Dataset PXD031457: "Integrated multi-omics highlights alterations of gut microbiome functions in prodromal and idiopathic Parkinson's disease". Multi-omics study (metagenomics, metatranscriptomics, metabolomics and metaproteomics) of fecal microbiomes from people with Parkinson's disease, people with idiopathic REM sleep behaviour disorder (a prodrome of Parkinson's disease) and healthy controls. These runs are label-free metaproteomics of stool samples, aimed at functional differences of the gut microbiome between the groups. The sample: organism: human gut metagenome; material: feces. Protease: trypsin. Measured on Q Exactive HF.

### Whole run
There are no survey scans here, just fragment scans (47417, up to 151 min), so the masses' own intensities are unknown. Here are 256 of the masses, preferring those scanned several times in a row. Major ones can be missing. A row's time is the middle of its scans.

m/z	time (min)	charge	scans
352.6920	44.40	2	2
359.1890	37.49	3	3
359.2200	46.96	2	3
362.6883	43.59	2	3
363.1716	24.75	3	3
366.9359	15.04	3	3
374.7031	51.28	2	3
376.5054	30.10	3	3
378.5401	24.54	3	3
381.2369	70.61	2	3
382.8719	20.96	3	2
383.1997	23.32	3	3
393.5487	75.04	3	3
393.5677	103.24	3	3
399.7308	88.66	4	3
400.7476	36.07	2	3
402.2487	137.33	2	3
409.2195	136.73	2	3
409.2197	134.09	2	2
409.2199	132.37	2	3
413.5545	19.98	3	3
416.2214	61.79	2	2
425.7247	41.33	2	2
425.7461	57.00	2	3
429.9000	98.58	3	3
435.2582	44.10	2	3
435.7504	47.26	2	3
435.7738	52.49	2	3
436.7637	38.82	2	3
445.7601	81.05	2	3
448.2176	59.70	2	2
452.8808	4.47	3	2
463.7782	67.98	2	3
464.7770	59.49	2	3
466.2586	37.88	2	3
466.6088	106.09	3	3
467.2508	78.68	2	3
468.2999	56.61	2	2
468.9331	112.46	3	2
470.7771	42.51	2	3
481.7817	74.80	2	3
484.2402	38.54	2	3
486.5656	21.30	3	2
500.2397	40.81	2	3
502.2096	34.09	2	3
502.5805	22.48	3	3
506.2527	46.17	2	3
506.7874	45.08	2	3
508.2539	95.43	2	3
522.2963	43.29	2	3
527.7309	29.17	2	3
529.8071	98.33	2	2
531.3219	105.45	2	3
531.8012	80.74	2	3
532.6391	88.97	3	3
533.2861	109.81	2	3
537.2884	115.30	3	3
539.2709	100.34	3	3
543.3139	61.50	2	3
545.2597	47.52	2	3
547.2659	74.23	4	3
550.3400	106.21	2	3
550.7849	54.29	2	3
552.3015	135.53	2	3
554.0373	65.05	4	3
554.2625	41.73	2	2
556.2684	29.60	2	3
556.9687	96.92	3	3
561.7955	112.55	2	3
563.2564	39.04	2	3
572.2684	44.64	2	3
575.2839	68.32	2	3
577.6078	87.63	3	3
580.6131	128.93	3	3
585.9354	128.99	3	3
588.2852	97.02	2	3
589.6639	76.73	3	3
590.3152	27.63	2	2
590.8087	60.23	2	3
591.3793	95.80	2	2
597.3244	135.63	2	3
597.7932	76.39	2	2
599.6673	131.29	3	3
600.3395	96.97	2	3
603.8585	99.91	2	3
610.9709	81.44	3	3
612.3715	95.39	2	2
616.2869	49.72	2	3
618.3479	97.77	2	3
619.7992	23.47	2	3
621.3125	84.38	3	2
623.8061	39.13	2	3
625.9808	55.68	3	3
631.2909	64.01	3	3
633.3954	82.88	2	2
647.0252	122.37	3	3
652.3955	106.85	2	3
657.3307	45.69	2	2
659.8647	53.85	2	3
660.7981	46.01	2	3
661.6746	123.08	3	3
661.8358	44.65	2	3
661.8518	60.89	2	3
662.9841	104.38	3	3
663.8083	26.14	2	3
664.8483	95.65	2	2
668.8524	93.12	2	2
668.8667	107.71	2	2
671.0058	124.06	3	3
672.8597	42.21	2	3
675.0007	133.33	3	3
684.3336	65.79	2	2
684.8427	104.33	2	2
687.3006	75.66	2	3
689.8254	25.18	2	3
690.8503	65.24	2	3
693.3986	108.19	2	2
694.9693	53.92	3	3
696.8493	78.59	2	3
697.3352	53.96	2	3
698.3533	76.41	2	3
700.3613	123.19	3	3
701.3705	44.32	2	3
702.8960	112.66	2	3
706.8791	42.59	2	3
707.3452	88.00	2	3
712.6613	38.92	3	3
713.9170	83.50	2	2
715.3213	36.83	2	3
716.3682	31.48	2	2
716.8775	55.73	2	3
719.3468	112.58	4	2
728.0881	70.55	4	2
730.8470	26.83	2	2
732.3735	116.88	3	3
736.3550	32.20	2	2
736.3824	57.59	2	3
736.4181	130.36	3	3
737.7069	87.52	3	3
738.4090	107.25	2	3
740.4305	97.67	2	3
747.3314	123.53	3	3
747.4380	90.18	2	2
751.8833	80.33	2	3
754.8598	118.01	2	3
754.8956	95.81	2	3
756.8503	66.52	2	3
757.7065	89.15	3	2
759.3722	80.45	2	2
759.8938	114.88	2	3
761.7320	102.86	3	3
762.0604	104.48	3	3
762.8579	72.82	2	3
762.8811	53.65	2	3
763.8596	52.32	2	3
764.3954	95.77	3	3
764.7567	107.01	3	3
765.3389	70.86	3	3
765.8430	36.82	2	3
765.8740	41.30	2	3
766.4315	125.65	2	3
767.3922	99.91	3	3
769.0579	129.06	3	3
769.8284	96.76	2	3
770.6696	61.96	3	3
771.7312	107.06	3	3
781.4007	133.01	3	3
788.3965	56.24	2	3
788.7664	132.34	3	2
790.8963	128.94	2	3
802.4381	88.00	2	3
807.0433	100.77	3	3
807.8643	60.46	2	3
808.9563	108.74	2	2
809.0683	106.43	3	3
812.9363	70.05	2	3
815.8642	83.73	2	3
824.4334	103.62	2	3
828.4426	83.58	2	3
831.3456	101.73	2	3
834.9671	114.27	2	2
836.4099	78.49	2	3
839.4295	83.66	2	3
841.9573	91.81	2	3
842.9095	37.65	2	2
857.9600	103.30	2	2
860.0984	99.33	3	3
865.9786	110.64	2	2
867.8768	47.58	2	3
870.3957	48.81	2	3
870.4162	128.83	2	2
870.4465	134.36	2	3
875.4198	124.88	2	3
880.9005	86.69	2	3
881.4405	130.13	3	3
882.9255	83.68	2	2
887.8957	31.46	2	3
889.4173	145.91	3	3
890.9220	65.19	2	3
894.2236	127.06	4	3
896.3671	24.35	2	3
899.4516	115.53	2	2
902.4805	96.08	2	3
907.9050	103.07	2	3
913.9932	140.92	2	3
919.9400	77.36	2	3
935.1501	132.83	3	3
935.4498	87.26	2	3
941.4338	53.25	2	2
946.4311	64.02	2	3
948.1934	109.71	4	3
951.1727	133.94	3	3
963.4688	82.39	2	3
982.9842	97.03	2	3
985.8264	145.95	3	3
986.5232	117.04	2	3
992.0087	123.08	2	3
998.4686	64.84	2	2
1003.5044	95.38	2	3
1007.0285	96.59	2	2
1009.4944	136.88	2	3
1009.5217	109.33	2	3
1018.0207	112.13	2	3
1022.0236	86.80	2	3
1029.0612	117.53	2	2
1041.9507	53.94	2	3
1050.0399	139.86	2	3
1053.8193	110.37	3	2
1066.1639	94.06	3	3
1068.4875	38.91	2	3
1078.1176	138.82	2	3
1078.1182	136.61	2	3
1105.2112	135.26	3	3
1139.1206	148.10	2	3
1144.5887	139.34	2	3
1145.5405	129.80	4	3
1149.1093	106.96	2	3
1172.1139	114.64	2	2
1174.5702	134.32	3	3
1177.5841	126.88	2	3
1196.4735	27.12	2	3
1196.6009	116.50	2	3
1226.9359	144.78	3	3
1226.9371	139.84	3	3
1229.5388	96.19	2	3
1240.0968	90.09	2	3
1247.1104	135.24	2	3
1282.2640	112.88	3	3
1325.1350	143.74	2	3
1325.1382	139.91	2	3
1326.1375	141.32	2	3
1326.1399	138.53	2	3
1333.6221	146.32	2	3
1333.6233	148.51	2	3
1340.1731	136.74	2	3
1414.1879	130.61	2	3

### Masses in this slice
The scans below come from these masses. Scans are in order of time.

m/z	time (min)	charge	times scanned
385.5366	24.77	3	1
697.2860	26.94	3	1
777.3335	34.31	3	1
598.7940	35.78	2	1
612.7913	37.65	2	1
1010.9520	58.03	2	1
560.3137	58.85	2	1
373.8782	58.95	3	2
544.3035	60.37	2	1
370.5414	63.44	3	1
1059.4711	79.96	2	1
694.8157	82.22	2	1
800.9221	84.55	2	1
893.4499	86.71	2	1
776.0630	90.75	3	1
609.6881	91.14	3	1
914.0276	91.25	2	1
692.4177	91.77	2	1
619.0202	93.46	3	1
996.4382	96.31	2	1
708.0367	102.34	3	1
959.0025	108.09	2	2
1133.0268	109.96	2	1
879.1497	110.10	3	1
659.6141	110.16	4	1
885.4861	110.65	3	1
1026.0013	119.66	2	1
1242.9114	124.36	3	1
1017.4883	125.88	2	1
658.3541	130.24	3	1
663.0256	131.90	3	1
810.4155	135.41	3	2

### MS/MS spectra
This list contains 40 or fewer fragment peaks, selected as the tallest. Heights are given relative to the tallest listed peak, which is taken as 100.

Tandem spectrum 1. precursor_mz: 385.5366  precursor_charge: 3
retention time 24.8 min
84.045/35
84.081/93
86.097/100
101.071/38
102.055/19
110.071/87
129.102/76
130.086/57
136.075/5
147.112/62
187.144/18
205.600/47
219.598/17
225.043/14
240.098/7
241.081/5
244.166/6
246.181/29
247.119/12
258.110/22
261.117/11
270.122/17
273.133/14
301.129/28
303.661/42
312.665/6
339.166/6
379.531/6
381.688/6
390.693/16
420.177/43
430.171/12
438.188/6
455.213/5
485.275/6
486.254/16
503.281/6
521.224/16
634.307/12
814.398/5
Candidates, best first:
1) HYHTIQEVK (confidence 99%)
Assigned peaks:
84.045/35 imm. E-H2O
84.081/93 imm. K-NH3
86.097/100 imm. L/I
101.071/38 imm. Q
102.055/19 imm. E
110.071/87 imm. H
129.102/76 y1-H2O
130.086/57 y1-NH3
136.075/5 imm. Y
147.112/62 y1
187.144/18 ?
205.600/47 ?
219.598/17 b3++
225.043/14 ?
240.098/7 internal QE-H2O
241.081/5 ?
244.166/6 ?
246.181/29 y2
247.119/12 ?
258.110/22 internal QE
261.117/11 b4-H2O++
270.122/17 b4++
273.133/14 a2
301.129/28 b2
303.661/42 ?
312.665/6 ?
339.166/6 ?
379.531/6 p-H2O+++
381.688/6 b6-H2O++
390.693/16 b6++
420.177/43 b3-H2O
430.171/12 ?
438.188/6 b3
455.213/5 b7++
485.275/6 y4-H2O
486.254/16 y4-NH3
503.281/6 y4
521.224/16 b4-H2O
634.307/12 b5-H2O
814.398/5 ?

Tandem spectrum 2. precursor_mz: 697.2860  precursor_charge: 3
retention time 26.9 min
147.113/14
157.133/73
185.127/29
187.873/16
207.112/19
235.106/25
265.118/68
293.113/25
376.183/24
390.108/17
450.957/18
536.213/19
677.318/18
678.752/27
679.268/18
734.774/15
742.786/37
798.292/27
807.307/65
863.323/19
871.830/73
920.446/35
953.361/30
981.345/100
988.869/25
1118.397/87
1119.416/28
Candidates, best first:
1) LAYEEGATHHGGC(cam)GNC(cam)GGDK (confidence 99%)
Assigned peaks:
147.113/14 y1
157.133/73 a2
185.127/29 b2
187.873/16 ?
207.112/19 internal AY-CO
235.106/25 internal AY
265.118/68 internal YE-CO
293.113/25 internal YE
376.183/24 y4
390.108/17 internal C(cam)GGD
450.957/18 ?
536.213/19 y5
677.318/18 ?
678.752/27 y13++
679.268/18 ?
734.774/15 ?
742.786/37 y15++
798.292/27 y16-H2O++
807.307/65 y16++
863.323/19 y17-NH3++
871.830/73 y17++
920.446/35 ?
953.361/30 y18++
981.345/100 y10
988.869/25 y19++
1118.397/87 y11
1119.416/28 ?

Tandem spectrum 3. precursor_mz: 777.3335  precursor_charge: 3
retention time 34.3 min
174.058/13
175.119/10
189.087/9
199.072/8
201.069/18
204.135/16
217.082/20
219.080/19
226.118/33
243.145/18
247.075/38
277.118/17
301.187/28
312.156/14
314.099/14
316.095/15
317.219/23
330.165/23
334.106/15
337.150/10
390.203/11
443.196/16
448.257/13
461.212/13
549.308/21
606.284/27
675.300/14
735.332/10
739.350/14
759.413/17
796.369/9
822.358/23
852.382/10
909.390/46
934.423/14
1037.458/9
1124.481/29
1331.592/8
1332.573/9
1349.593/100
Candidates, best first:
1) MDSEFENKPQSQSSESENTR (confidence 99%)
Assigned peaks:
174.058/13 ?
175.119/10 y1
189.087/9 internal SE-CO
199.072/8 internal SE-H2O
201.069/18 ?
204.135/16 ?
217.082/20 internal SE
219.080/19 a2
226.118/33 internal PQ
243.145/18 internal NK
247.075/38 b2
277.118/17 internal EF
301.187/28 ?
312.156/14 ?
314.099/14 ?
316.095/15 b3-H2O
317.219/23 ?
330.165/23 ?
334.106/15 b3
337.150/10 ?
390.203/11 ?
443.196/16 ?
448.257/13 ?
461.212/13 ?
549.308/21 ?
606.284/27 y5
675.300/14 y12++
735.332/10 y6
739.350/14 y13++
759.413/17 ?
796.369/9 y14++
822.358/23 y7
852.382/10 y15-NH3++
909.390/46 y8
934.423/14 y16++
1037.458/9 y9
1124.481/29 y10
1331.592/8 y12-H2O
1332.573/9 y12-NH3
1349.593/100 y12

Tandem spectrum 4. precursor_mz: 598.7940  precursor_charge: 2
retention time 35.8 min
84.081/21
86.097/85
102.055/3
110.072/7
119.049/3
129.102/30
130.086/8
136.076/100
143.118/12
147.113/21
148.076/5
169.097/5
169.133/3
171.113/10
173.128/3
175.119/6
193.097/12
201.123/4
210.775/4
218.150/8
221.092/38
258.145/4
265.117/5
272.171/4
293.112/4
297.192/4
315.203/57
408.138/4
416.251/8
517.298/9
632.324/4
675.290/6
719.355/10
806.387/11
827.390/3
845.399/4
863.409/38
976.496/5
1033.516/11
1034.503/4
Candidates, best first:
1) YGLGSSDTTPAK (confidence 99%)
Assigned peaks:
84.081/21 imm. K-NH3
86.097/85 imm. L/I
102.055/3 ?
110.072/7 ?
119.049/3 ?
129.102/30 y1-H2O
130.086/8 y1-NH3
136.076/100 imm. Y
143.118/12 internal GL-CO
147.113/21 y1
148.076/5 ?
169.097/5 internal PA
169.133/3 ?
171.113/10 internal GL
173.128/3 ?
175.119/6 ?
193.097/12 a2
201.123/4 y2-NH3
210.775/4 ?
218.150/8 y2
221.092/38 b2
258.145/4 internal LGS
265.117/5 ?
272.171/4 ?
293.112/4 ?
297.192/4 y3-H2O
315.203/57 y3
408.138/4 ?
416.251/8 y4
517.298/9 y5
632.324/4 y6
675.290/6 ?
719.355/10 y7
806.387/11 y8
827.390/3 ?
845.399/4 y9-H2O
863.409/38 y9
976.496/5 y10
1033.516/11 y11
1034.503/4 ?

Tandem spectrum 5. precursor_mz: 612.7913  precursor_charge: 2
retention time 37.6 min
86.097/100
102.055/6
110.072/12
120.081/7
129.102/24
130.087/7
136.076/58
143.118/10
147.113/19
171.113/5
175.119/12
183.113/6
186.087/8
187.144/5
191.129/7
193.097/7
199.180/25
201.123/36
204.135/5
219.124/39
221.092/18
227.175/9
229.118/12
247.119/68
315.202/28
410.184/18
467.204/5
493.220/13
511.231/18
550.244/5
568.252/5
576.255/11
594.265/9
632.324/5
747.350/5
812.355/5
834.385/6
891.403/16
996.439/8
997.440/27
Against scan 4, this peptide measures about 27.99 Da heavier. The peaks in common include scan 4's b2, y1, y3 and y6. Shifted by that mass: that scan's y7 to 747.350, y8 to 834.385, y9 to 891.403.
Candidates, best first:
1) YGLGSS(fo)DTTPAK (confidence 80%)
Assigned peaks:
86.097/100 imm. L/I
102.055/6 ?
110.072/12 ?
120.081/7 ?
129.102/24 y1-H2O
130.087/7 y1-NH3
136.076/58 imm. Y
143.118/10 internal GL-CO
147.113/19 y1
171.113/5 internal GL
175.119/12 ?
183.113/6 ?
186.087/8 ?
187.144/5 ?
191.129/7 ?
193.097/7 a2
199.180/25 ?
201.123/36 y2-NH3
204.135/5 ?
219.124/39 ?
221.092/18 b2
227.175/9 ?
229.118/12 ?
247.119/68 ?
315.202/28 y3
410.184/18 ?
467.204/5 ?
493.220/13 ?
511.231/18 ?
550.244/5 ?
568.252/5 ?
576.255/11 ?
594.265/9 ?
632.324/5 y6
747.350/5 y7
812.355/5 ?
834.385/6 y8
891.403/16 y9
996.439/8 ?
997.440/27 ?

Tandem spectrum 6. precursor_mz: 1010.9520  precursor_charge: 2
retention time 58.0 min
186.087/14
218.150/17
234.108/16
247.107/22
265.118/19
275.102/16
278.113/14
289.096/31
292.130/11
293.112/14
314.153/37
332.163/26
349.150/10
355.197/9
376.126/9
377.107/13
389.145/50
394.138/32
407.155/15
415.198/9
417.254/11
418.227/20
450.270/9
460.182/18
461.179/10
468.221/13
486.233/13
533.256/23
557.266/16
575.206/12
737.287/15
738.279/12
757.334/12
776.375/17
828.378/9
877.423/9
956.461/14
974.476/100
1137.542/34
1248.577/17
Candidates, best first:
1) EYNANYQYPTGSVDAEAK isolated at M+1 (confidence 99%)
Assigned peaks:
186.087/14 internal NA
218.150/17 y2
234.108/16 ?
247.107/22 ?
265.118/19 a2
275.102/16 b2-H2O
278.113/14 internal YN
289.096/31 ?
292.130/11 internal YQ
293.112/14 b2
314.153/37 ?
332.163/26 ?
349.150/10 internal YNA
355.197/9 ?
376.126/9 ?
377.107/13 ?
389.145/50 b3-H2O
394.138/32 ?
407.155/15 b3
415.198/9 ?
417.254/11 ?
418.227/20 y4
450.270/9 ?
460.182/18 b4-H2O
461.179/10 ?
468.221/13 ?
486.233/13 ?
533.256/23 y5
557.266/16 ?
575.206/12 b5-NH3
737.287/15 b6-H2O
738.279/12 b6-NH3
757.334/12 ?
776.375/17 y8
828.378/9 ?
877.423/9 y9
956.461/14 y10-H2O
974.476/100 y10
1137.542/34 y11
1248.577/17 y12-NH3

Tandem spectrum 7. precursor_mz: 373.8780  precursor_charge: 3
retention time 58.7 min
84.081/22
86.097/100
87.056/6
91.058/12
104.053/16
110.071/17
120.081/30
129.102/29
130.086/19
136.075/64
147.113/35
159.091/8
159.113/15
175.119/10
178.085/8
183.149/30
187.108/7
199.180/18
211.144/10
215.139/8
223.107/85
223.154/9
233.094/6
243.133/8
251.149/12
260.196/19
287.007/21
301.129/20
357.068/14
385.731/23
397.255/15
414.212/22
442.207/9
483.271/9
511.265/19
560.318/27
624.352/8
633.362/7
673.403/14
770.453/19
Candidates, best first:
1) VSYPIYHIK (confidence 99%)
Assigned peaks:
84.081/22 imm. K-NH3
86.097/100 imm. L/I
87.056/6 ?
91.058/12 ?
104.053/16 ?
110.071/17 imm. H
120.081/30 ?
129.102/29 y1-H2O
130.086/19 y1-NH3
136.075/64 imm. Y
147.113/35 y1
159.091/8 ?
159.113/15 a2
175.119/10 ?
178.085/8 ?
183.149/30 internal PI-CO
187.108/7 b2
199.180/18 ?
211.144/10 internal PI
215.139/8 ?
223.107/85 ?
223.154/9 internal HI-CO
233.094/6 ?
243.133/8 ?
251.149/12 internal HI
260.196/19 y2
287.007/21 ?
301.129/20 internal YH
357.068/14 ?
385.731/23 y6++
397.255/15 y3
414.212/22 internal IYH
442.207/9 ?
483.271/9 ?
511.265/19 internal PIYH
560.318/27 ?
624.352/8 internal PIYHI
633.362/7 ?
673.403/14 y5
770.453/19 y6

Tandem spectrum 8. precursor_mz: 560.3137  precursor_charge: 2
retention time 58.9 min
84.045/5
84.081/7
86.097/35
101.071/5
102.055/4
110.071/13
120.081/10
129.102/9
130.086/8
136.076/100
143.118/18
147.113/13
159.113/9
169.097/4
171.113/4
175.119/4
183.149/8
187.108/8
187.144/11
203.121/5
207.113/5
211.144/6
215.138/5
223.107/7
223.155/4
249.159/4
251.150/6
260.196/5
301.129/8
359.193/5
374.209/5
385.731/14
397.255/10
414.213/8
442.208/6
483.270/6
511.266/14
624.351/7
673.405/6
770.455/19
The same neutral mass as scan 7, in a different charge state and at about the same time. Shared peaks include scan 7's b2, y1, y2, y3, y5, y6 and y6++.
Candidates, best first:
1) VSYPIYHIK (confidence 99%)
Assigned peaks:
84.045/5 ?
84.081/7 imm. K-NH3
86.097/35 imm. L/I
101.071/5 ?
102.055/4 ?
110.071/13 imm. H
120.081/10 ?
129.102/9 y1-H2O
130.086/8 y1-NH3
136.076/100 imm. Y
143.118/18 ?
147.113/13 y1
159.113/9 a2
169.097/4 b2-H2O
171.113/4 ?
175.119/4 ?
183.149/8 internal PI-CO
187.108/8 b2
187.144/11 ?
203.121/5 ?
207.113/5 ?
211.144/6 internal PI
215.138/5 ?
223.107/7 ?
223.155/4 internal HI-CO
249.159/4 ?
251.150/6 internal HI
260.196/5 y2
301.129/8 internal YH
359.193/5 ?
374.209/5 internal YPI
385.731/14 y6++
397.255/10 y3
414.213/8 internal IYH
442.208/6 ?
483.270/6 ?
511.266/14 internal PIYH
624.351/7 internal PIYHI
673.405/6 y5
770.455/19 y6

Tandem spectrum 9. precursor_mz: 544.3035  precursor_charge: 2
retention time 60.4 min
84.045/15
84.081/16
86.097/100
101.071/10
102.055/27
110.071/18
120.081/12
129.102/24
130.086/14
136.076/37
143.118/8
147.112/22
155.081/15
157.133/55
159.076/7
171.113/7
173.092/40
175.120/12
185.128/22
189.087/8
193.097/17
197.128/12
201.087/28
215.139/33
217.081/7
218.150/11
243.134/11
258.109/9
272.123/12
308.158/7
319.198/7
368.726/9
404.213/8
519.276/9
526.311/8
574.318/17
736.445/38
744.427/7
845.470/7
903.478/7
Candidates, best first:
1) AIAEAIAEATK (confidence 90%)
Assigned peaks:
84.045/15 imm. E-H2O
84.081/16 imm. K-NH3
86.097/100 imm. L/I
101.071/10 ?
102.055/27 imm. E
110.071/18 ?
120.081/12 ?
129.102/24 y1-H2O
130.086/14 y1-NH3
136.076/37 ?
143.118/8 ?
147.112/22 y1
155.081/15 ?
157.133/55 a2
159.076/7 ?
171.113/7 ?
173.092/40 ?
175.120/12 ?
185.128/22 b2
189.087/8 ?
193.097/17 ?
197.128/12 ?
201.087/28 ?
215.139/33 ?
217.081/7 ?
218.150/11 ?
243.134/11 ?
258.109/9 ?
272.123/12 internal AEA
308.158/7 ?
319.198/7 y3
368.726/9 ?
404.213/8 ?
519.276/9 y5
526.311/8 ?
574.318/17 ?
736.445/38 ?
744.427/7 ?
845.470/7 ?
903.478/7 y9

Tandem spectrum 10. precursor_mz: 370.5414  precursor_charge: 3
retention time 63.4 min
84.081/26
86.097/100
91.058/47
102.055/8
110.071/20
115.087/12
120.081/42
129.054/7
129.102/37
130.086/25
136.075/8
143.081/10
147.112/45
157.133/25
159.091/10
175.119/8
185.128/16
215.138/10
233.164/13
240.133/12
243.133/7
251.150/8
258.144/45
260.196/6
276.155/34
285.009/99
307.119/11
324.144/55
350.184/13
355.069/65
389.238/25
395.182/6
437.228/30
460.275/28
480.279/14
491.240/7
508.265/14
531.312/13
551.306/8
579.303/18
Candidates, best first:
1) WHIAAAALEK (confidence 99%)
Assigned peaks:
84.081/26 imm. K-NH3
86.097/100 imm. L/I
91.058/47 ?
102.055/8 imm. E
110.071/20 imm. H
115.087/12 internal AA-CO
120.081/42 ?
129.054/7 ?
129.102/37 y1-H2O
130.086/25 y1-NH3
136.075/8 ?
143.081/10 internal AA
147.112/45 y1
157.133/25 internal IA-CO
159.091/10 imm. W
175.119/8 ?
185.128/16 internal IA
215.138/10 internal LE-CO
233.164/13 ?
240.133/12 ?
243.133/7 internal LE
251.150/8 internal HI
258.144/45 y2-H2O
260.196/6 ?
276.155/34 y2
285.009/99 ?
307.119/11 ?
324.144/55 b2
350.184/13 ?
355.069/65 ?
389.238/25 y3
395.182/6 ?
437.228/30 b3
460.275/28 y4
480.279/14 ?
491.240/7 ?
508.265/14 b4
531.312/13 y5
551.306/8 a5
579.303/18 b5

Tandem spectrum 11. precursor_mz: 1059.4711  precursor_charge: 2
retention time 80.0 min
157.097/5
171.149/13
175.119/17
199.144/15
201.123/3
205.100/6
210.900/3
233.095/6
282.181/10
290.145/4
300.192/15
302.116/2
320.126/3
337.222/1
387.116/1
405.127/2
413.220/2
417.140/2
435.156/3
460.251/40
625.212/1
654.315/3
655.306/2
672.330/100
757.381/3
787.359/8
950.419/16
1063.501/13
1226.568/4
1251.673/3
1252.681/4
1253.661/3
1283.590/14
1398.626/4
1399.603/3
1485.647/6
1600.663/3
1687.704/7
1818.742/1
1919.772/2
Candidates, best first:
1) VVTMSDSDGYIYDPDGIDR (confidence 99%)
Assigned peaks:
157.097/5 ?
171.149/13 a2
175.119/17 y1
199.144/15 b2
201.123/3 internal VT
205.100/6 internal TM-CO
210.900/3 ?
233.095/6 internal TM
282.181/10 b3-H2O
290.145/4 y2
300.192/15 b3
302.116/2 internal TMS-H2O
320.126/3 internal TMS
337.222/1 ?
387.116/1 ?
405.127/2 internal SDSD
413.220/2 b4-H2O
417.140/2 ?
435.156/3 internal TMSD
460.251/40 y4
625.212/1 ?
654.315/3 y6-H2O
655.306/2 y6-NH3
672.330/100 y6
757.381/3 ?
787.359/8 y7
950.419/16 y8
1063.501/13 y9
1226.568/4 y10
1251.673/3 ?
1252.681/4 ?
1253.661/3 ?
1283.590/14 y11
1398.626/4 y12
1399.603/3 ?
1485.647/6 y13
1600.663/3 y14
1687.704/7 y15
1818.742/1 y16
1919.772/2 ?

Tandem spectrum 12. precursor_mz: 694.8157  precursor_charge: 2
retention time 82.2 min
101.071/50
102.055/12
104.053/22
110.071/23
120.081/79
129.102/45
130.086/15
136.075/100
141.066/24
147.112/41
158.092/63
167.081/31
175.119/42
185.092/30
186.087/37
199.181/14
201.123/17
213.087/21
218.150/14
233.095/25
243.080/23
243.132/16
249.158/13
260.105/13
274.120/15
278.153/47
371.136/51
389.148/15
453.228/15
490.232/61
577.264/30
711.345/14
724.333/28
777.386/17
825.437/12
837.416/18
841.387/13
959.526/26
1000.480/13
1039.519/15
Candidates, best first:
1) EMQYIFSPDMK (confidence 99%)
Assigned peaks:
101.071/50 imm. Q
102.055/12 a1
104.053/22 imm. M
110.071/23 ?
120.081/79 imm. F
129.102/45 y1-H2O
130.086/15 y1-NH3
136.075/100 imm. Y
141.066/24 ?
147.112/41 y1
158.092/63 ?
167.081/31 internal SP-H2O
175.119/42 ?
185.092/30 internal SP
186.087/37 ?
199.181/14 ?
201.123/17 ?
213.087/21 internal PD
218.150/14 ?
233.095/25 a2
243.080/23 b2-H2O
243.132/16 ?
249.158/13 ?
260.105/13 internal MQ
274.120/15 ?
278.153/47 y2
371.136/51 b3-H2O
389.148/15 b3
453.228/15 ?
490.232/61 y4
577.264/30 y5
711.345/14 ?
724.333/28 y6
777.386/17 ?
825.437/12 ?
837.416/18 y7
841.387/13 ?
959.526/26 ?
1000.480/13 y8
1039.519/15 ?

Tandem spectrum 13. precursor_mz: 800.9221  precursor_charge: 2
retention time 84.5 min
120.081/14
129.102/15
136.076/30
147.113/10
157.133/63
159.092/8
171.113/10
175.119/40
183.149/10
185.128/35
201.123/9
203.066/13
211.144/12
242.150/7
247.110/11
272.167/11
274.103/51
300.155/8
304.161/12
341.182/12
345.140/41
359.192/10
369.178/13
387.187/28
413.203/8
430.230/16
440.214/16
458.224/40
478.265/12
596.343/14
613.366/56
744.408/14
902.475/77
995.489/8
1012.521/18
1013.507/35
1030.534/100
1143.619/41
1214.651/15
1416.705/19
Candidates, best first:
1) AISDAIQTGMPLVER (confidence 98%)
Assigned peaks:
120.081/14 ?
129.102/15 ?
136.076/30 ?
147.113/10 ?
157.133/63 a2
159.092/8 ?
171.113/10 ?
175.119/40 y1
183.149/10 internal PL-CO
185.128/35 b2
201.123/9 internal IS
203.066/13 internal SD
211.144/12 internal PL
242.150/7 internal IQ
247.110/11 ?
272.167/11 ?
274.103/51 internal SDA
300.155/8 internal DAI
304.161/12 y2
341.182/12 ?
345.140/41 ?
359.192/10 a4
369.178/13 b4-H2O
387.187/28 b4
413.203/8 ?
430.230/16 a5
440.214/16 b5-H2O
458.224/40 b5
478.265/12 ?
596.343/14 y5-NH3
613.366/56 y5
744.408/14 y6
902.475/77 y8
995.489/8 ?
1012.521/18 y9-H2O
1013.507/35 y9-NH3
1030.534/100 y9
1143.619/41 y10
1214.651/15 y11
1416.705/19 y13

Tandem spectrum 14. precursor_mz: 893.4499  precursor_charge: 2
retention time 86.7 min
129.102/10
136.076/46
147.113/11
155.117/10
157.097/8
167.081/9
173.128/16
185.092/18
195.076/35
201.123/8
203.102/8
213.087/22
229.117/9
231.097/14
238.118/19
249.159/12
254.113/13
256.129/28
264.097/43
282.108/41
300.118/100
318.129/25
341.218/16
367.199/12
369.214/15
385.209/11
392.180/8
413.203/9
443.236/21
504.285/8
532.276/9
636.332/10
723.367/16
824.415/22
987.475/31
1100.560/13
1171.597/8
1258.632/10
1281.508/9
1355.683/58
Candidates, best first:
1) ETSIPSAIYTSNEFVK (confidence 99%)
Assigned peaks:
129.102/10 y1-H2O
136.076/46 imm. Y
147.113/11 y1
155.117/10 ?
157.097/8 internal PS-CO
167.081/9 internal PS-H2O
173.128/16 internal SI-CO
185.092/18 internal PS
195.076/35 ?
201.123/8 internal SI
203.102/8 a2
213.087/22 b2-H2O
229.117/9 ?
231.097/14 b2
238.118/19 internal PSA-H2O
249.159/12 ?
254.113/13 ?
256.129/28 internal PSA
264.097/43 ?
282.108/41 ?
300.118/100 b3-H2O
318.129/25 b3
341.218/16 ?
367.199/12 ?
369.214/15 internal IPSA
385.209/11 internal SIPS
392.180/8 ?
413.203/9 b4-H2O
443.236/21 ?
504.285/8 y4-H2O
532.276/9 internal PSAIY
636.332/10 y5
723.367/16 y6
824.415/22 y7
987.475/31 y8
1100.560/13 y9
1171.597/8 y10
1258.632/10 y11
1281.508/9 ?
1355.683/58 y12

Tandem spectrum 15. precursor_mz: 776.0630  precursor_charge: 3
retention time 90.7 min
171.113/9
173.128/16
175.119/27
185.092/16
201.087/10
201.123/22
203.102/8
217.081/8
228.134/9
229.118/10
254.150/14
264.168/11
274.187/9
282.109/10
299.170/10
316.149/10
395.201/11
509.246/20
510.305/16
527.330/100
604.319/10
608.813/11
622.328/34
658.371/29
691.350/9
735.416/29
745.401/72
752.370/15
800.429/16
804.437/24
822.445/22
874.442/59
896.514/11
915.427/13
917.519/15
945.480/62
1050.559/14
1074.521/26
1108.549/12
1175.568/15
Candidates, best first:
1) VSHANILSIDTTEAESMPGVVR (confidence 99%)
Assigned peaks:
171.113/9 ?
173.128/16 internal LS-CO
175.119/27 y1
185.092/16 internal TT-H2O
201.087/10 internal EA
201.123/22 internal LS
203.102/8 internal TT
217.081/8 internal DT
228.134/9 internal NI
229.118/10 internal ID
254.150/14 internal PGV
264.168/11 y5++
274.187/9 y2
282.109/10 ?
299.170/10 internal ANI
316.149/10 internal SID
395.201/11 b4
509.246/20 b5
510.305/16 y5-NH3
527.330/100 y5
604.319/10 b6-H2O
608.813/11 ?
622.328/34 b6
658.371/29 y6
691.350/9 b13++
735.416/29 b7
745.401/72 y7
752.370/15 ?
800.429/16 ?
804.437/24 b8-H2O
822.445/22 b8
874.442/59 y8
896.514/11 ?
915.427/13 ?
917.519/15 b9-H2O
945.480/62 y9
1050.559/14 b10
1074.521/26 y10
1108.549/12 ?
1175.568/15 y11

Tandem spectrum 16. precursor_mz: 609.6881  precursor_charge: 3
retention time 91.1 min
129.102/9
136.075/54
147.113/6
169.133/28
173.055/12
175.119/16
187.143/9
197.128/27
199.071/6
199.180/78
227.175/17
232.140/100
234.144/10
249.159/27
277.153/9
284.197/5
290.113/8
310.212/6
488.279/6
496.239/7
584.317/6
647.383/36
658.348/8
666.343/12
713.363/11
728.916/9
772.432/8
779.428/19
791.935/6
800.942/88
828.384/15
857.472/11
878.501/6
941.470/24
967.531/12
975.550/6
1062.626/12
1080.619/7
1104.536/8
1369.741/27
Candidates, best first:
1) LIGSYPVIGIRPTIDGR (confidence 99%)
Assigned peaks:
129.102/9 ?
136.075/54 imm. Y
147.113/6 ?
169.133/28 internal PV-CO
173.055/12 internal DG
175.119/16 y1
187.143/9 ?
197.128/27 internal PV
199.071/6 ?
199.180/78 a2
227.175/17 b2
232.140/100 y2
234.144/10 ?
249.159/27 ?
277.153/9 ?
284.197/5 b3
290.113/8 ?
310.212/6 internal PVI
488.279/6 ?
496.239/7 ?
584.317/6 ?
647.383/36 y12++
658.348/8 y6
666.343/12 ?
713.363/11 ?
728.916/9 y13++
772.432/8 y14++
779.428/19 ?
791.935/6 y15-H2O++
800.942/88 y15++
828.384/15 ?
857.472/11 ?
878.501/6 ?
941.470/24 ?
967.531/12 y9-NH3
975.550/6 ?
1062.626/12 ?
1080.619/7 y10-NH3
1104.536/8 ?
1369.741/27 ?

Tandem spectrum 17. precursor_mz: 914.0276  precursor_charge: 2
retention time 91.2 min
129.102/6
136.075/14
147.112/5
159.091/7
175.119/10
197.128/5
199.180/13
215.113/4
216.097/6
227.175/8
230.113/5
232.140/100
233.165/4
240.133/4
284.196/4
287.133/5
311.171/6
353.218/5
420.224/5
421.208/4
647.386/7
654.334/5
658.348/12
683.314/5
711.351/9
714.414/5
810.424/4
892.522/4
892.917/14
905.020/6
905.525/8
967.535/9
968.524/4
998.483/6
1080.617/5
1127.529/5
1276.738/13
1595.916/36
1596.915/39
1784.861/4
The same neutral mass as scan 16, in a different charge state and at about the same time. The peaks in common include scan 16's b2, b3, y1, y2, y6 and y12++.
Candidates, best first:
1) LIGSYPVIGIRPTIDGR (confidence 90%)
Assigned peaks:
129.102/6 ?
136.075/14 imm. Y
147.112/5 ?
159.091/7 ?
175.119/10 y1
197.128/5 internal PV
199.180/13 a2
215.113/4 y2-NH3
216.097/6 ?
227.175/8 b2
230.113/5 ?
232.140/100 y2
233.165/4 ?
240.133/4 ?
284.196/4 b3
287.133/5 ?
311.171/6 ?
353.218/5 b4-H2O
420.224/5 ?
421.208/4 internal IGSY
647.386/7 y12++
654.334/5 ?
658.348/12 y6
683.314/5 ?
711.351/9 ?
714.414/5 ?
810.424/4 ?
892.522/4 ?
892.917/14 ?
905.020/6 p-H2O++
905.525/8 p-H2O++ iso1
967.535/9 y9-NH3
968.524/4 ?
998.483/6 ?
1080.617/5 y10-NH3
1127.529/5 ?
1276.738/13 y12-NH3
1595.916/36 b15
1596.915/39 b15 iso1
1784.861/4 ?
Further peaks fit a co-eluting peptide: ISQAATQWAPPTAYQEGMVGPHWSK, 3+, precursor 914.44. Ions: y1 147.112 | y3 420.224 | y5 654.334 | y6 711.351 | y7 810.424 | y9 998.483 | y10 1127.529

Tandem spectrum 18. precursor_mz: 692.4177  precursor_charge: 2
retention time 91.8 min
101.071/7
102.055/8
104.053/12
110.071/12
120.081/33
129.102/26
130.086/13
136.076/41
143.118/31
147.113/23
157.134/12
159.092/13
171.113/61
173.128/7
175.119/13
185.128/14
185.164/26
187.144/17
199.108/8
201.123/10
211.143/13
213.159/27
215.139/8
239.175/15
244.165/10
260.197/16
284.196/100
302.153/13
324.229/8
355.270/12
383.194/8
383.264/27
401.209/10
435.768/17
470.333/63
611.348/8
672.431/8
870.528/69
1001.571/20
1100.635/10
Candidates, best first:
1) AVIVMPTTTPLIK (confidence 99%)
Assigned peaks:
101.071/7 ?
102.055/8 ?
104.053/12 imm. M
110.071/12 ?
120.081/33 ?
129.102/26 y1-H2O
130.086/13 y1-NH3
136.076/41 ?
143.118/31 a2
147.113/23 y1
157.134/12 ?
159.092/13 ?
171.113/61 b2
173.128/7 ?
175.119/13 ?
185.128/14 ?
185.164/26 internal VI-CO
187.144/17 ?
199.108/8 internal PT
201.123/10 ?
211.143/13 internal PL
213.159/27 internal VI
215.139/8 ?
239.175/15 ?
244.165/10 ?
260.197/16 y2
284.196/100 b3
302.153/13 ?
324.229/8 internal PLI
355.270/12 y3-H2O
383.194/8 ?
383.264/27 b4
401.209/10 ?
435.768/17 y8++
470.333/63 y4
611.348/8 ?
672.431/8 y6
870.528/69 y8
1001.571/20 y9
1100.635/10 y10

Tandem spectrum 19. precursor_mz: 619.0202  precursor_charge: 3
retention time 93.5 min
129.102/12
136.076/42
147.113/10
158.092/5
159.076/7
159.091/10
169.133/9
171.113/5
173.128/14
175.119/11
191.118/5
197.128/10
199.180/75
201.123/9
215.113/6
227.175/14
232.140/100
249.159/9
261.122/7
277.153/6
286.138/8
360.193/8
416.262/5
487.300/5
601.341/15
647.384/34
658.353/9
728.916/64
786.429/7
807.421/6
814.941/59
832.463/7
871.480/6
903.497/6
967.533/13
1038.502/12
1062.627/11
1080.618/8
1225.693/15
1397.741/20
Against scan 16, the neutral mass is about 28.00 Da heavier. Shared peaks include scan 16's b2, y1, y2, y6, y12++ and y13++. Moved by the same mass, divided by the ion's charge: that scan's y14++ to 786.429, y15++ to 814.941.
Candidates, best first:
1) LIGS(fo)YPVIGIRPTIDGR (confidence 90%)
Assigned peaks:
129.102/12 ?
136.076/42 imm. Y
147.113/10 ?
158.092/5 y1-NH3
159.076/7 ?
159.091/10 ?
169.133/9 internal PV-CO
171.113/5 internal IG
173.128/14 ?
175.119/11 y1
191.118/5 ?
197.128/10 internal PV
199.180/75 a2
201.123/9 ?
215.113/6 y2-NH3
227.175/14 b2
232.140/100 y2
249.159/9 ?
261.122/7 internal YP
277.153/6 ?
286.138/8 internal IGS(fo)
360.193/8 internal YPV
416.262/5 ?
487.300/5 ?
601.341/15 ?
647.384/34 y12++
658.353/9 y6
728.916/64 y13++
786.429/7 y14++
807.421/6 ?
814.941/59 y15++
832.463/7 b16-NH3++
871.480/6 ?
903.497/6 ?
967.533/13 y9-NH3
1038.502/12 ?
1062.627/11 ?
1080.618/8 y10-NH3
1225.693/15 ?
1397.741/20 ?

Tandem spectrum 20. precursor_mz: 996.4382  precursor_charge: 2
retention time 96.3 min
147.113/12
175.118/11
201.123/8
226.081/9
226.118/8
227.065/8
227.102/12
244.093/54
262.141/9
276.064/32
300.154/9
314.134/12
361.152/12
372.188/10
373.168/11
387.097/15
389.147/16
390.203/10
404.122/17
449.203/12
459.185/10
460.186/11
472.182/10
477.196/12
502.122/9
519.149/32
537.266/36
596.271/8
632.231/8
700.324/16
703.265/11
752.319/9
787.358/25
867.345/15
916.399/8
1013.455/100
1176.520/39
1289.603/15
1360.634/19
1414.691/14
Candidates, best first:
1) DQC(cam)DIALYPESYFQDK (confidence 99%)
Assigned peaks:
147.113/12 y1
175.118/11 ?
201.123/8 ?
226.081/9 b2-H2O
226.118/8 ?
227.065/8 b2-NH3
227.102/12 internal PE
244.093/54 b2
262.141/9 y2
276.064/32 internal C(cam)D
300.154/9 internal DIA
314.134/12 internal PES
361.152/12 ?
372.188/10 y3-H2O
373.168/11 y3-NH3
387.097/15 b3-NH3
389.147/16 internal C(cam)DI
390.203/10 y3
404.122/17 b3
449.203/12 ?
459.185/10 ?
460.186/11 internal C(cam)DIA
472.182/10 ?
477.196/12 internal YPES
502.122/9 b4-NH3
519.149/32 b4
537.266/36 y4
596.271/8 ?
632.231/8 b5
700.324/16 y5
703.265/11 b6
752.319/9 internal PESYFQ
787.358/25 y6
867.345/15 ?
916.399/8 y7
1013.455/100 y8
1176.520/39 y9
1289.603/15 y10
1360.634/19 y11
1414.691/14 ?

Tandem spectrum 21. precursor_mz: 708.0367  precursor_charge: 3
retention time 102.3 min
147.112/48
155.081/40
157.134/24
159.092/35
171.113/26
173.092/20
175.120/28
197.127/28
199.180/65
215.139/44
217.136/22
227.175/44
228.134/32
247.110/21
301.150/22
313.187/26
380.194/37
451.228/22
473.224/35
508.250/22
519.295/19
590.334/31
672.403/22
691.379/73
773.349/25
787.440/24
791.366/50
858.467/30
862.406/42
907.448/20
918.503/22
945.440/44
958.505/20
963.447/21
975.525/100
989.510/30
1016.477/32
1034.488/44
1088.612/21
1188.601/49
Candidates, best first:
1) EIHAGPGEATAIGNITAQMLK (confidence 99%)
Assigned peaks:
147.112/48 y1
155.081/40 internal GP
157.134/24 ?
159.092/35 ?
171.113/26 internal IG
173.092/20 internal AT
175.120/28 ?
197.127/28 ?
199.180/65 ?
215.139/44 a2
217.136/22 ?
227.175/44 ?
228.134/32 internal NI
247.110/21 ?
301.150/22 internal TAQ
313.187/26 ?
380.194/37 b3
451.228/22 b4
473.224/35 b10-H2O++
508.250/22 b5
519.295/19 y4
590.334/31 y5
672.403/22 ?
691.379/73 y6
773.349/25 b8-H2O
787.440/24 y7-NH3
791.366/50 b8
858.467/30 ?
862.406/42 b9
907.448/20 ?
918.503/22 y8
945.440/44 b10-H2O
958.505/20 y9-NH3
963.447/21 b10
975.525/100 y9
989.510/30 ?
1016.477/32 b11-H2O
1034.488/44 b11
1088.612/21 y10
1188.601/49 ?

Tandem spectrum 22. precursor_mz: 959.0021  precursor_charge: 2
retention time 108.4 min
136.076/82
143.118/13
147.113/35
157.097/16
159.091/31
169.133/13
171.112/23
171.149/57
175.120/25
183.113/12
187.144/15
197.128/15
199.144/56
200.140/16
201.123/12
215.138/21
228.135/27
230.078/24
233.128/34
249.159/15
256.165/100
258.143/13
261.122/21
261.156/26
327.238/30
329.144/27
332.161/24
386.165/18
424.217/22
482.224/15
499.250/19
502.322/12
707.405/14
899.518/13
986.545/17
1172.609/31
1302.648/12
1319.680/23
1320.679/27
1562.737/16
Candidates, best first:
1) IGVNDVFGESGPATALLEK (confidence 90%)
Assigned peaks:
136.076/82 ?
143.118/13 a2
147.113/35 y1
157.097/16 ?
159.091/31 ?
169.133/13 ?
171.112/23 b2
171.149/57 ?
175.120/25 ?
183.113/12 ?
187.144/15 ?
197.128/15 ?
199.144/56 ?
200.140/16 ?
201.123/12 ?
215.138/21 ?
228.135/27 ?
230.078/24 ?
233.128/34 ?
249.159/15 ?
256.165/100 ?
258.143/13 y2-H2O
261.122/21 ?
261.156/26 ?
327.238/30 ?
329.144/27 internal VND
332.161/24 ?
386.165/18 internal GVND
424.217/22 ?
482.224/15 b5-NH3
499.250/19 b5
502.322/12 y4
707.405/14 ?
899.518/13 y9
986.545/17 y10
1172.609/31 y12
1302.648/12 y13-NH3
1319.680/23 y13
1320.679/27 y13 iso1
1562.737/16 ?

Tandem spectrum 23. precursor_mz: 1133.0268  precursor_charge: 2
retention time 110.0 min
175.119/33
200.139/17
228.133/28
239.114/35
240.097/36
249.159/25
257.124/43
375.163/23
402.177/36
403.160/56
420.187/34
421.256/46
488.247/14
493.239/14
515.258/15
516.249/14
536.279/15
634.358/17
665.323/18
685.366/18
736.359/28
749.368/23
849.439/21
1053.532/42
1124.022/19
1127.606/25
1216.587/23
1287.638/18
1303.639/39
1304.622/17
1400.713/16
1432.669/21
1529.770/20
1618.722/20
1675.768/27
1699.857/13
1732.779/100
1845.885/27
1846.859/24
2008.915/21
Candidates, best first:
1) QQYIGGGEESYGFLAEDFVR (confidence 99%)
Assigned peaks:
175.119/33 y1
200.139/17 ?
228.133/28 internal IGG
239.114/35 b2-H2O
240.097/36 b2-NH3
249.159/25 ?
257.124/43 b2
375.163/23 ?
402.177/36 b3-H2O
403.160/56 b3-NH3
420.187/34 b3
421.256/46 y3
488.247/14 ?
493.239/14 ?
515.258/15 b4-H2O
516.249/14 b4-NH3
536.279/15 y4
634.358/17 ?
665.323/18 y5
685.366/18 ?
736.359/28 y6
749.368/23 ?
849.439/21 y7
1053.532/42 y9
1124.022/19 p-H2O++
1127.606/25 ?
1216.587/23 y10
1287.638/18 ?
1303.639/39 y11
1304.622/17 ?
1400.713/16 ?
1432.669/21 y12
1529.770/20 ?
1618.722/20 y14
1675.768/27 y15
1699.857/13 ?
1732.779/100 y16
1845.885/27 y17
1846.859/24 ?
2008.915/21 y18

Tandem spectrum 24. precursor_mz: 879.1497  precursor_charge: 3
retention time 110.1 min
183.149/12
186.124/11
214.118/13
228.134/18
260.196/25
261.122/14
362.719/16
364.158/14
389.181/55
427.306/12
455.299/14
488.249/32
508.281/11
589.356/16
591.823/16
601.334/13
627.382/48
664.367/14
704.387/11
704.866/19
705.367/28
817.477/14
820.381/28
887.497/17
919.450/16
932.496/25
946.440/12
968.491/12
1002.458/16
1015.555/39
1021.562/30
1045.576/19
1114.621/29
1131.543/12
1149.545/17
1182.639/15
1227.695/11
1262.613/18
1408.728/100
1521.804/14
Candidates, best first:
1) KINVTAPYQVIPEHLDIDVTELK (confidence 99%)
Assigned peaks:
183.149/12 ?
186.124/11 internal NV-CO
214.118/13 internal NV
228.134/18 internal IN
260.196/25 y2
261.122/14 internal PY
362.719/16 b7++
364.158/14 internal PEH
389.181/55 internal PYQ
427.306/12 ?
455.299/14 b4
488.249/32 internal PYQV
508.281/11 b9++
589.356/16 y5
591.823/16 y10++
601.334/13 internal PYQVI
627.382/48 b6
664.367/14 ?
704.387/11 y6
704.866/19 y12++
705.367/28 y12++ iso1
817.477/14 y7
820.381/28 ?
887.497/17 b8
919.450/16 ?
932.496/25 y8
946.440/12 ?
968.491/12 ?
1002.458/16 ?
1015.555/39 b9
1021.562/30 ?
1045.576/19 y9
1114.621/29 b10
1131.543/12 ?
1149.545/17 ?
1182.639/15 y10
1227.695/11 b11
1262.613/18 ?
1408.728/100 y12
1521.804/14 y13

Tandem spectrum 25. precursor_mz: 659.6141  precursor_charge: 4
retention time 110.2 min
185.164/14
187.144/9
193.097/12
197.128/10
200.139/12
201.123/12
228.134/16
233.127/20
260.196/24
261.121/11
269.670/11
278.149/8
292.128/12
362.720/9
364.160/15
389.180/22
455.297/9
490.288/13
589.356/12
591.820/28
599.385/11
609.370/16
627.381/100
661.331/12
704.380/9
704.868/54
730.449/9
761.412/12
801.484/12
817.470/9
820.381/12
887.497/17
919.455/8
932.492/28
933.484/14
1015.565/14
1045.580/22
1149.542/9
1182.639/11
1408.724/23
The same neutral mass as scan 24, in a different charge state and at about the same time. Shared peaks include scan 24's y6, y7, y8, y9, y10, y10++, y12 and y12++.
Candidates, best first:
1) KINVTAPYQVIPEHLDIDVTELK (confidence 99%)
Assigned peaks:
185.164/14 ?
187.144/9 ?
193.097/12 ?
197.128/10 ?
200.139/12 internal IN-CO
201.123/12 internal VT
228.134/16 internal IN
233.127/20 internal PY-CO
260.196/24 y2
261.121/11 internal PY
269.670/11 b5-H2O++
278.149/8 ?
292.128/12 internal YQ
362.720/9 b7++
364.160/15 internal PEH
389.180/22 internal PYQ
455.297/9 b4
490.288/13 y4
589.356/12 y5
591.820/28 y10++
599.385/11 a6
609.370/16 b6-H2O
627.381/100 b6
661.331/12 ?
704.380/9 y6
704.868/54 y12++
730.449/9 ?
761.412/12 y13++
801.484/12 ?
817.470/9 y7
820.381/12 ?
887.497/17 b8
919.455/8 ?
932.492/28 y8
933.484/14 ?
1015.565/14 b9
1045.580/22 y9
1149.542/9 ?
1182.639/11 y10
1408.724/23 y12

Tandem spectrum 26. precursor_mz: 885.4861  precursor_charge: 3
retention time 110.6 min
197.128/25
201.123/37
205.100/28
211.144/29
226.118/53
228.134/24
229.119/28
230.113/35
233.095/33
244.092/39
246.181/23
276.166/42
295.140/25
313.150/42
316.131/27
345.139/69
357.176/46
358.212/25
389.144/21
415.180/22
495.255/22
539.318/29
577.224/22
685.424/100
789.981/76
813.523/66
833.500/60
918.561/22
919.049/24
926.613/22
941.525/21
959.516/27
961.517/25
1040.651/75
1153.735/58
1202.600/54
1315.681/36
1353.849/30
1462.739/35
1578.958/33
Candidates, best first:
1) MTTQDLEGISPQSLINIKPVTAAVK (confidence 99%)
Assigned peaks:
197.128/25 internal PV
201.123/37 internal IS
205.100/28 a2
211.144/29 ?
226.118/53 internal PQ
228.134/24 internal IN
229.119/28 internal DL
230.113/35 internal TQ
233.095/33 b2
244.092/39 internal QD
246.181/23 y2
276.166/42 ?
295.140/25 internal SPQ-H2O
313.150/42 internal SPQ
316.131/27 b3-H2O
345.139/69 internal TQD
357.176/46 internal QDL
358.212/25 ?
389.144/21 ?
415.180/22 internal DLEG
495.255/22 ?
539.318/29 internal PQSLI
577.224/22 b5
685.424/100 y7
789.981/76 y15++
813.523/66 y8
833.500/60 y16++
918.561/22 y18++
919.049/24 ?
926.613/22 y9
941.525/21 ?
959.516/27 ?
961.517/25 ?
1040.651/75 y10
1153.735/58 y11
1202.600/54 ?
1315.681/36 ?
1353.849/30 y13
1462.739/35 ?
1578.958/33 y15

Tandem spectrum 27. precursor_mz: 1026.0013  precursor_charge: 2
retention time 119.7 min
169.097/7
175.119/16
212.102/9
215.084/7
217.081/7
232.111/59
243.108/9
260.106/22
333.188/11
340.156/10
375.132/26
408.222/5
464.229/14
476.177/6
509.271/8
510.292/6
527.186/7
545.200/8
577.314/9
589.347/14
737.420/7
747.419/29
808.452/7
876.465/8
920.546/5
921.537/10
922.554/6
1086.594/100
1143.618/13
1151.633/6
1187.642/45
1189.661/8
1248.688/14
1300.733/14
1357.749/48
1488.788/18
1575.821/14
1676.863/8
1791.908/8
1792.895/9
Candidates, best first:
1) C(cam)VDTSMGLTPLEGLIMGTR (confidence 99%)
Assigned peaks:
169.097/7 ?
175.119/16 y1
212.102/9 ?
215.084/7 ?
217.081/7 internal DT
232.111/59 a2
243.108/9 ?
260.106/22 b2
333.188/11 y3
340.156/10 ?
375.132/26 b3
408.222/5 ?
464.229/14 y4
476.177/6 b4
509.271/8 ?
510.292/6 internal PLEGL
527.186/7 ?
545.200/8 b5-H2O
577.314/9 y5
589.347/14 ?
737.420/7 ?
747.419/29 y7
808.452/7 ?
876.465/8 y8
920.546/5 ?
921.537/10 ?
922.554/6 ?
1086.594/100 y10
1143.618/13 ?
1151.633/6 ?
1187.642/45 y11
1189.661/8 ?
1248.688/14 ?
1300.733/14 y12
1357.749/48 y13
1488.788/18 y14
1575.821/14 y15
1676.863/8 y16
1791.908/8 y17
1792.895/9 ?

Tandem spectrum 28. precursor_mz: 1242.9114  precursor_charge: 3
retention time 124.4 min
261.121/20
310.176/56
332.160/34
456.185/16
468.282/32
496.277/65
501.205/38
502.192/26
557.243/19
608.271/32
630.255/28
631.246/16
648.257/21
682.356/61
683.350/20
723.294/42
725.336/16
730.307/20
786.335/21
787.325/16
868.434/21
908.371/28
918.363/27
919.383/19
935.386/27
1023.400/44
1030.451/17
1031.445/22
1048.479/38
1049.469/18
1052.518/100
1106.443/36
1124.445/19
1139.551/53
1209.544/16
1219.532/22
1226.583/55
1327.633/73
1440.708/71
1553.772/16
Candidates, best first:
1) EAGNFEVGMIPYAFEDGQDTILTSSPSWWSVYK isolated at M+2 (confidence 90%)
Assigned peaks:
261.121/20 internal PY
310.176/56 y2
332.160/34 internal PYA
456.185/16 ?
468.282/32 ?
496.277/65 y4
501.205/38 b5-H2O
502.192/26 b5-NH3
557.243/19 ?
608.271/32 internal PYAFE
630.255/28 b6-H2O
631.246/16 ?
648.257/21 b6
682.356/61 y5
683.350/20 ?
723.294/42 internal PYAFED
725.336/16 ?
730.307/20 b7-NH3
786.335/21 b8-H2O
787.325/16 b8-NH3
868.434/21 y6
908.371/28 ?
918.363/27 b9-NH3
919.383/19 ?
935.386/27 b9
1023.400/44 ?
1030.451/17 b10-H2O
1031.445/22 b10-NH3
1048.479/38 b10
1049.469/18 ?
1052.518/100 y8
1106.443/36 ?
1124.445/19 ?
1139.551/53 y9
1209.544/16 y10-NH3
1219.532/22 ?
1226.583/55 y10
1327.633/73 y11
1440.708/71 y12
1553.772/16 ?

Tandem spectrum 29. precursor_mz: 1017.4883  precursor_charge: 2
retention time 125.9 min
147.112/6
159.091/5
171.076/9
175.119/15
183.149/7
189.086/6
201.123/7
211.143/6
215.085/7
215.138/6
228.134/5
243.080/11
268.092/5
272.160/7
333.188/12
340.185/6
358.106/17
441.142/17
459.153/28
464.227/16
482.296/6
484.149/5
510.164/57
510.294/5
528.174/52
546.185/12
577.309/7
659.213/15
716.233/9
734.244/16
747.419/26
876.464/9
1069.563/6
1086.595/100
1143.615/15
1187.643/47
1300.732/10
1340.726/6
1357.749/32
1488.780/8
Compared with scan 27, the neutral mass is about 17.03 Da lighter. Shared peaks include that scan's y5, y7, y8, y10, y11, y12, y13 and y14. Moved by the same mass: that scan's b2 to 243.080, b3 to 358.106, b4 to 459.153.
Candidates, best first:
1) C(pyrocam)VDTSMGLTPLEGLIMGTR (confidence 75%)
Assigned peaks:
147.112/6 ?
159.091/5 ?
171.076/9 internal TS-H2O
175.119/15 y1
183.149/7 internal PL-CO
189.086/6 internal TS
201.123/7 ?
211.143/6 internal PL
215.085/7 a2
215.138/6 internal LT
228.134/5 ?
243.080/11 b2
268.092/5 ?
272.160/7 internal GLT
333.188/12 y3
340.185/6 internal PLE
358.106/17 b3
441.142/17 b4-H2O
459.153/28 b4
464.227/16 y4
482.296/6 ?
484.149/5 ?
510.164/57 ?
510.294/5 internal PLEGL
528.174/52 b5-H2O
546.185/12 b5
577.309/7 y5
659.213/15 b6-H2O
716.233/9 b7-H2O
734.244/16 b7
747.419/26 y7
876.464/9 y8
1069.563/6 y10-NH3
1086.595/100 y10
1143.615/15 ?
1187.643/47 y11
1300.732/10 y12
1340.726/6 y13-NH3
1357.749/32 y13
1488.780/8 y14

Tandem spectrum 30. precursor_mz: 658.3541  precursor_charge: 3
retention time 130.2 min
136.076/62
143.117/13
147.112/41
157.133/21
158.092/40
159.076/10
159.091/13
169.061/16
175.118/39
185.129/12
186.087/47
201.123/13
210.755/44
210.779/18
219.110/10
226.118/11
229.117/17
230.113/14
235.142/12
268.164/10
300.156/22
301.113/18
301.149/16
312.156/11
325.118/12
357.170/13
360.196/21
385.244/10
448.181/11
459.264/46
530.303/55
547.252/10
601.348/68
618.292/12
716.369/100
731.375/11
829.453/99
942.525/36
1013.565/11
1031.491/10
Candidates, best first:
1) NADFVALTQAILDAAVANR (confidence 99%)
Assigned peaks:
136.076/62 ?
143.117/13 ?
147.112/41 ?
157.133/21 internal AL-CO
158.092/40 a2
159.076/10 ?
159.091/13 ?
169.061/16 b2-NH3
175.118/39 y1
185.129/12 internal AL
186.087/47 b2
201.123/13 internal LD-CO
210.755/44 ?
210.779/18 ?
219.110/10 ?
226.118/11 ?
229.117/17 internal LD
230.113/14 internal TQ
235.142/12 ?
268.164/10 ?
300.156/22 internal LDA
301.113/18 b3
301.149/16 internal TQA
312.156/11 ?
325.118/12 ?
357.170/13 ?
360.196/21 y3
385.244/10 internal VALT
448.181/11 b4
459.264/46 y4
530.303/55 y5
547.252/10 b5
601.348/68 y6
618.292/12 b6
716.369/100 y7
731.375/11 b7
829.453/99 y8
942.525/36 y9
1013.565/11 y10
1031.491/10 ?

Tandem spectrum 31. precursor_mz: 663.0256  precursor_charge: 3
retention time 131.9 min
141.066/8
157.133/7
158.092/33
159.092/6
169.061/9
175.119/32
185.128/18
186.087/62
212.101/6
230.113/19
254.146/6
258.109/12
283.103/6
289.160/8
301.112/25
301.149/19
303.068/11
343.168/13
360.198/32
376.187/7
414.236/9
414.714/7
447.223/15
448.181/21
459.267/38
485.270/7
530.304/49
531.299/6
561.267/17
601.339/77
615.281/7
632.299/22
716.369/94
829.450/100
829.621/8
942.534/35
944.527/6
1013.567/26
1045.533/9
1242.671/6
Candidates, best first: unassigned

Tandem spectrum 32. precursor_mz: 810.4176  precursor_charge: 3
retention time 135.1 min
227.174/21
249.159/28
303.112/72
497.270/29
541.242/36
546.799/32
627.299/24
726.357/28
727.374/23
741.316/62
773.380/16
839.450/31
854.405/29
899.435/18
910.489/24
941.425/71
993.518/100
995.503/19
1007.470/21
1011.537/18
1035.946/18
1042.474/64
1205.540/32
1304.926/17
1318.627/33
Candidates, best first:
1) VPETLGEIATVIYTSLAEC(cam)YAK isolated at M+1 (confidence 99%)
Assigned peaks:
227.174/21 ?
249.159/28 ?
303.112/72 ?
497.270/29 ?
541.242/36 y4
546.799/32 ?
627.299/24 internal PETLGE
726.357/28 b7
727.374/23 ?
741.316/62 y6
773.380/16 ?
839.450/31 b8
854.405/29 y7
899.435/18 ?
910.489/24 b9
941.425/71 y8
993.518/100 b10-H2O
995.503/19 ?
1007.470/21 ?
1011.537/18 b10
1035.946/18 ?
1042.474/64 y9
1205.540/32 y10
1304.926/17 ?
1318.627/33 y11

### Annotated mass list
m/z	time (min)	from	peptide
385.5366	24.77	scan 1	HYHTIQEVK
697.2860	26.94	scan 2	LAYEEGATHHGGC(cam)GNC(cam)GGDK
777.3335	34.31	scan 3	MDSEFENKPQSQSSESENTR
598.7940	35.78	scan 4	YGLGSSDTTPAK
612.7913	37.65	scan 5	YGLGSS(fo)DTTPAK (uncertain)
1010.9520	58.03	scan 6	EYNANYQYPTGSVDAEAK isolated at M+1
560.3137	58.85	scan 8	VSYPIYHIK
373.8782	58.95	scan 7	VSYPIYHIK
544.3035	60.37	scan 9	AIAEAIAEATK
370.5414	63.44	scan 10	WHIAAAALEK
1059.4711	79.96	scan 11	VVTMSDSDGYIYDPDGIDR
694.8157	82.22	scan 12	EMQYIFSPDMK
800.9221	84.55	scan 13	AISDAIQTGMPLVER
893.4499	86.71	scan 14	ETSIPSAIYTSNEFVK
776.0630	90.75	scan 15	VSHANILSIDTTEAESMPGVVR
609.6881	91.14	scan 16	LIGSYPVIGIRPTIDGR
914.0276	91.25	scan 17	LIGSYPVIGIRPTIDGR
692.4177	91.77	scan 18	AVIVMPTTTPLIK
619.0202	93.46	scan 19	LIGS(fo)YPVIGIRPTIDGR
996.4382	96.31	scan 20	DQC(cam)DIALYPESYFQDK
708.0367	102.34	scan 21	EIHAGPGEATAIGNITAQMLK
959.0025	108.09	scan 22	IGVNDVFGESGPATALLEK
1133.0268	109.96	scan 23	QQYIGGGEESYGFLAEDFVR
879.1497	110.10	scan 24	KINVTAPYQVIPEHLDIDVTELK
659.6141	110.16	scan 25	KINVTAPYQVIPEHLDIDVTELK
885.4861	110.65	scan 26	MTTQDLEGISPQSLINIKPVTAAVK
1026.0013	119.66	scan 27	C(cam)VDTSMGLTPLEGLIMGTR
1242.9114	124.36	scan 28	EAGNFEVGMIPYAFEDGQDTILTSSPSWWSVYK isolated at M+2
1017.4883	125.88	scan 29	C(pyrocam)VDTSMGLTPLEGLIMGTR (uncertain)
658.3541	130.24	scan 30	NADFVALTQAILDAAVANR
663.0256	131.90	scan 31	no label
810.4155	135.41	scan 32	VPETLGEIATVIYTSLAEC(cam)YAK isolated at M+1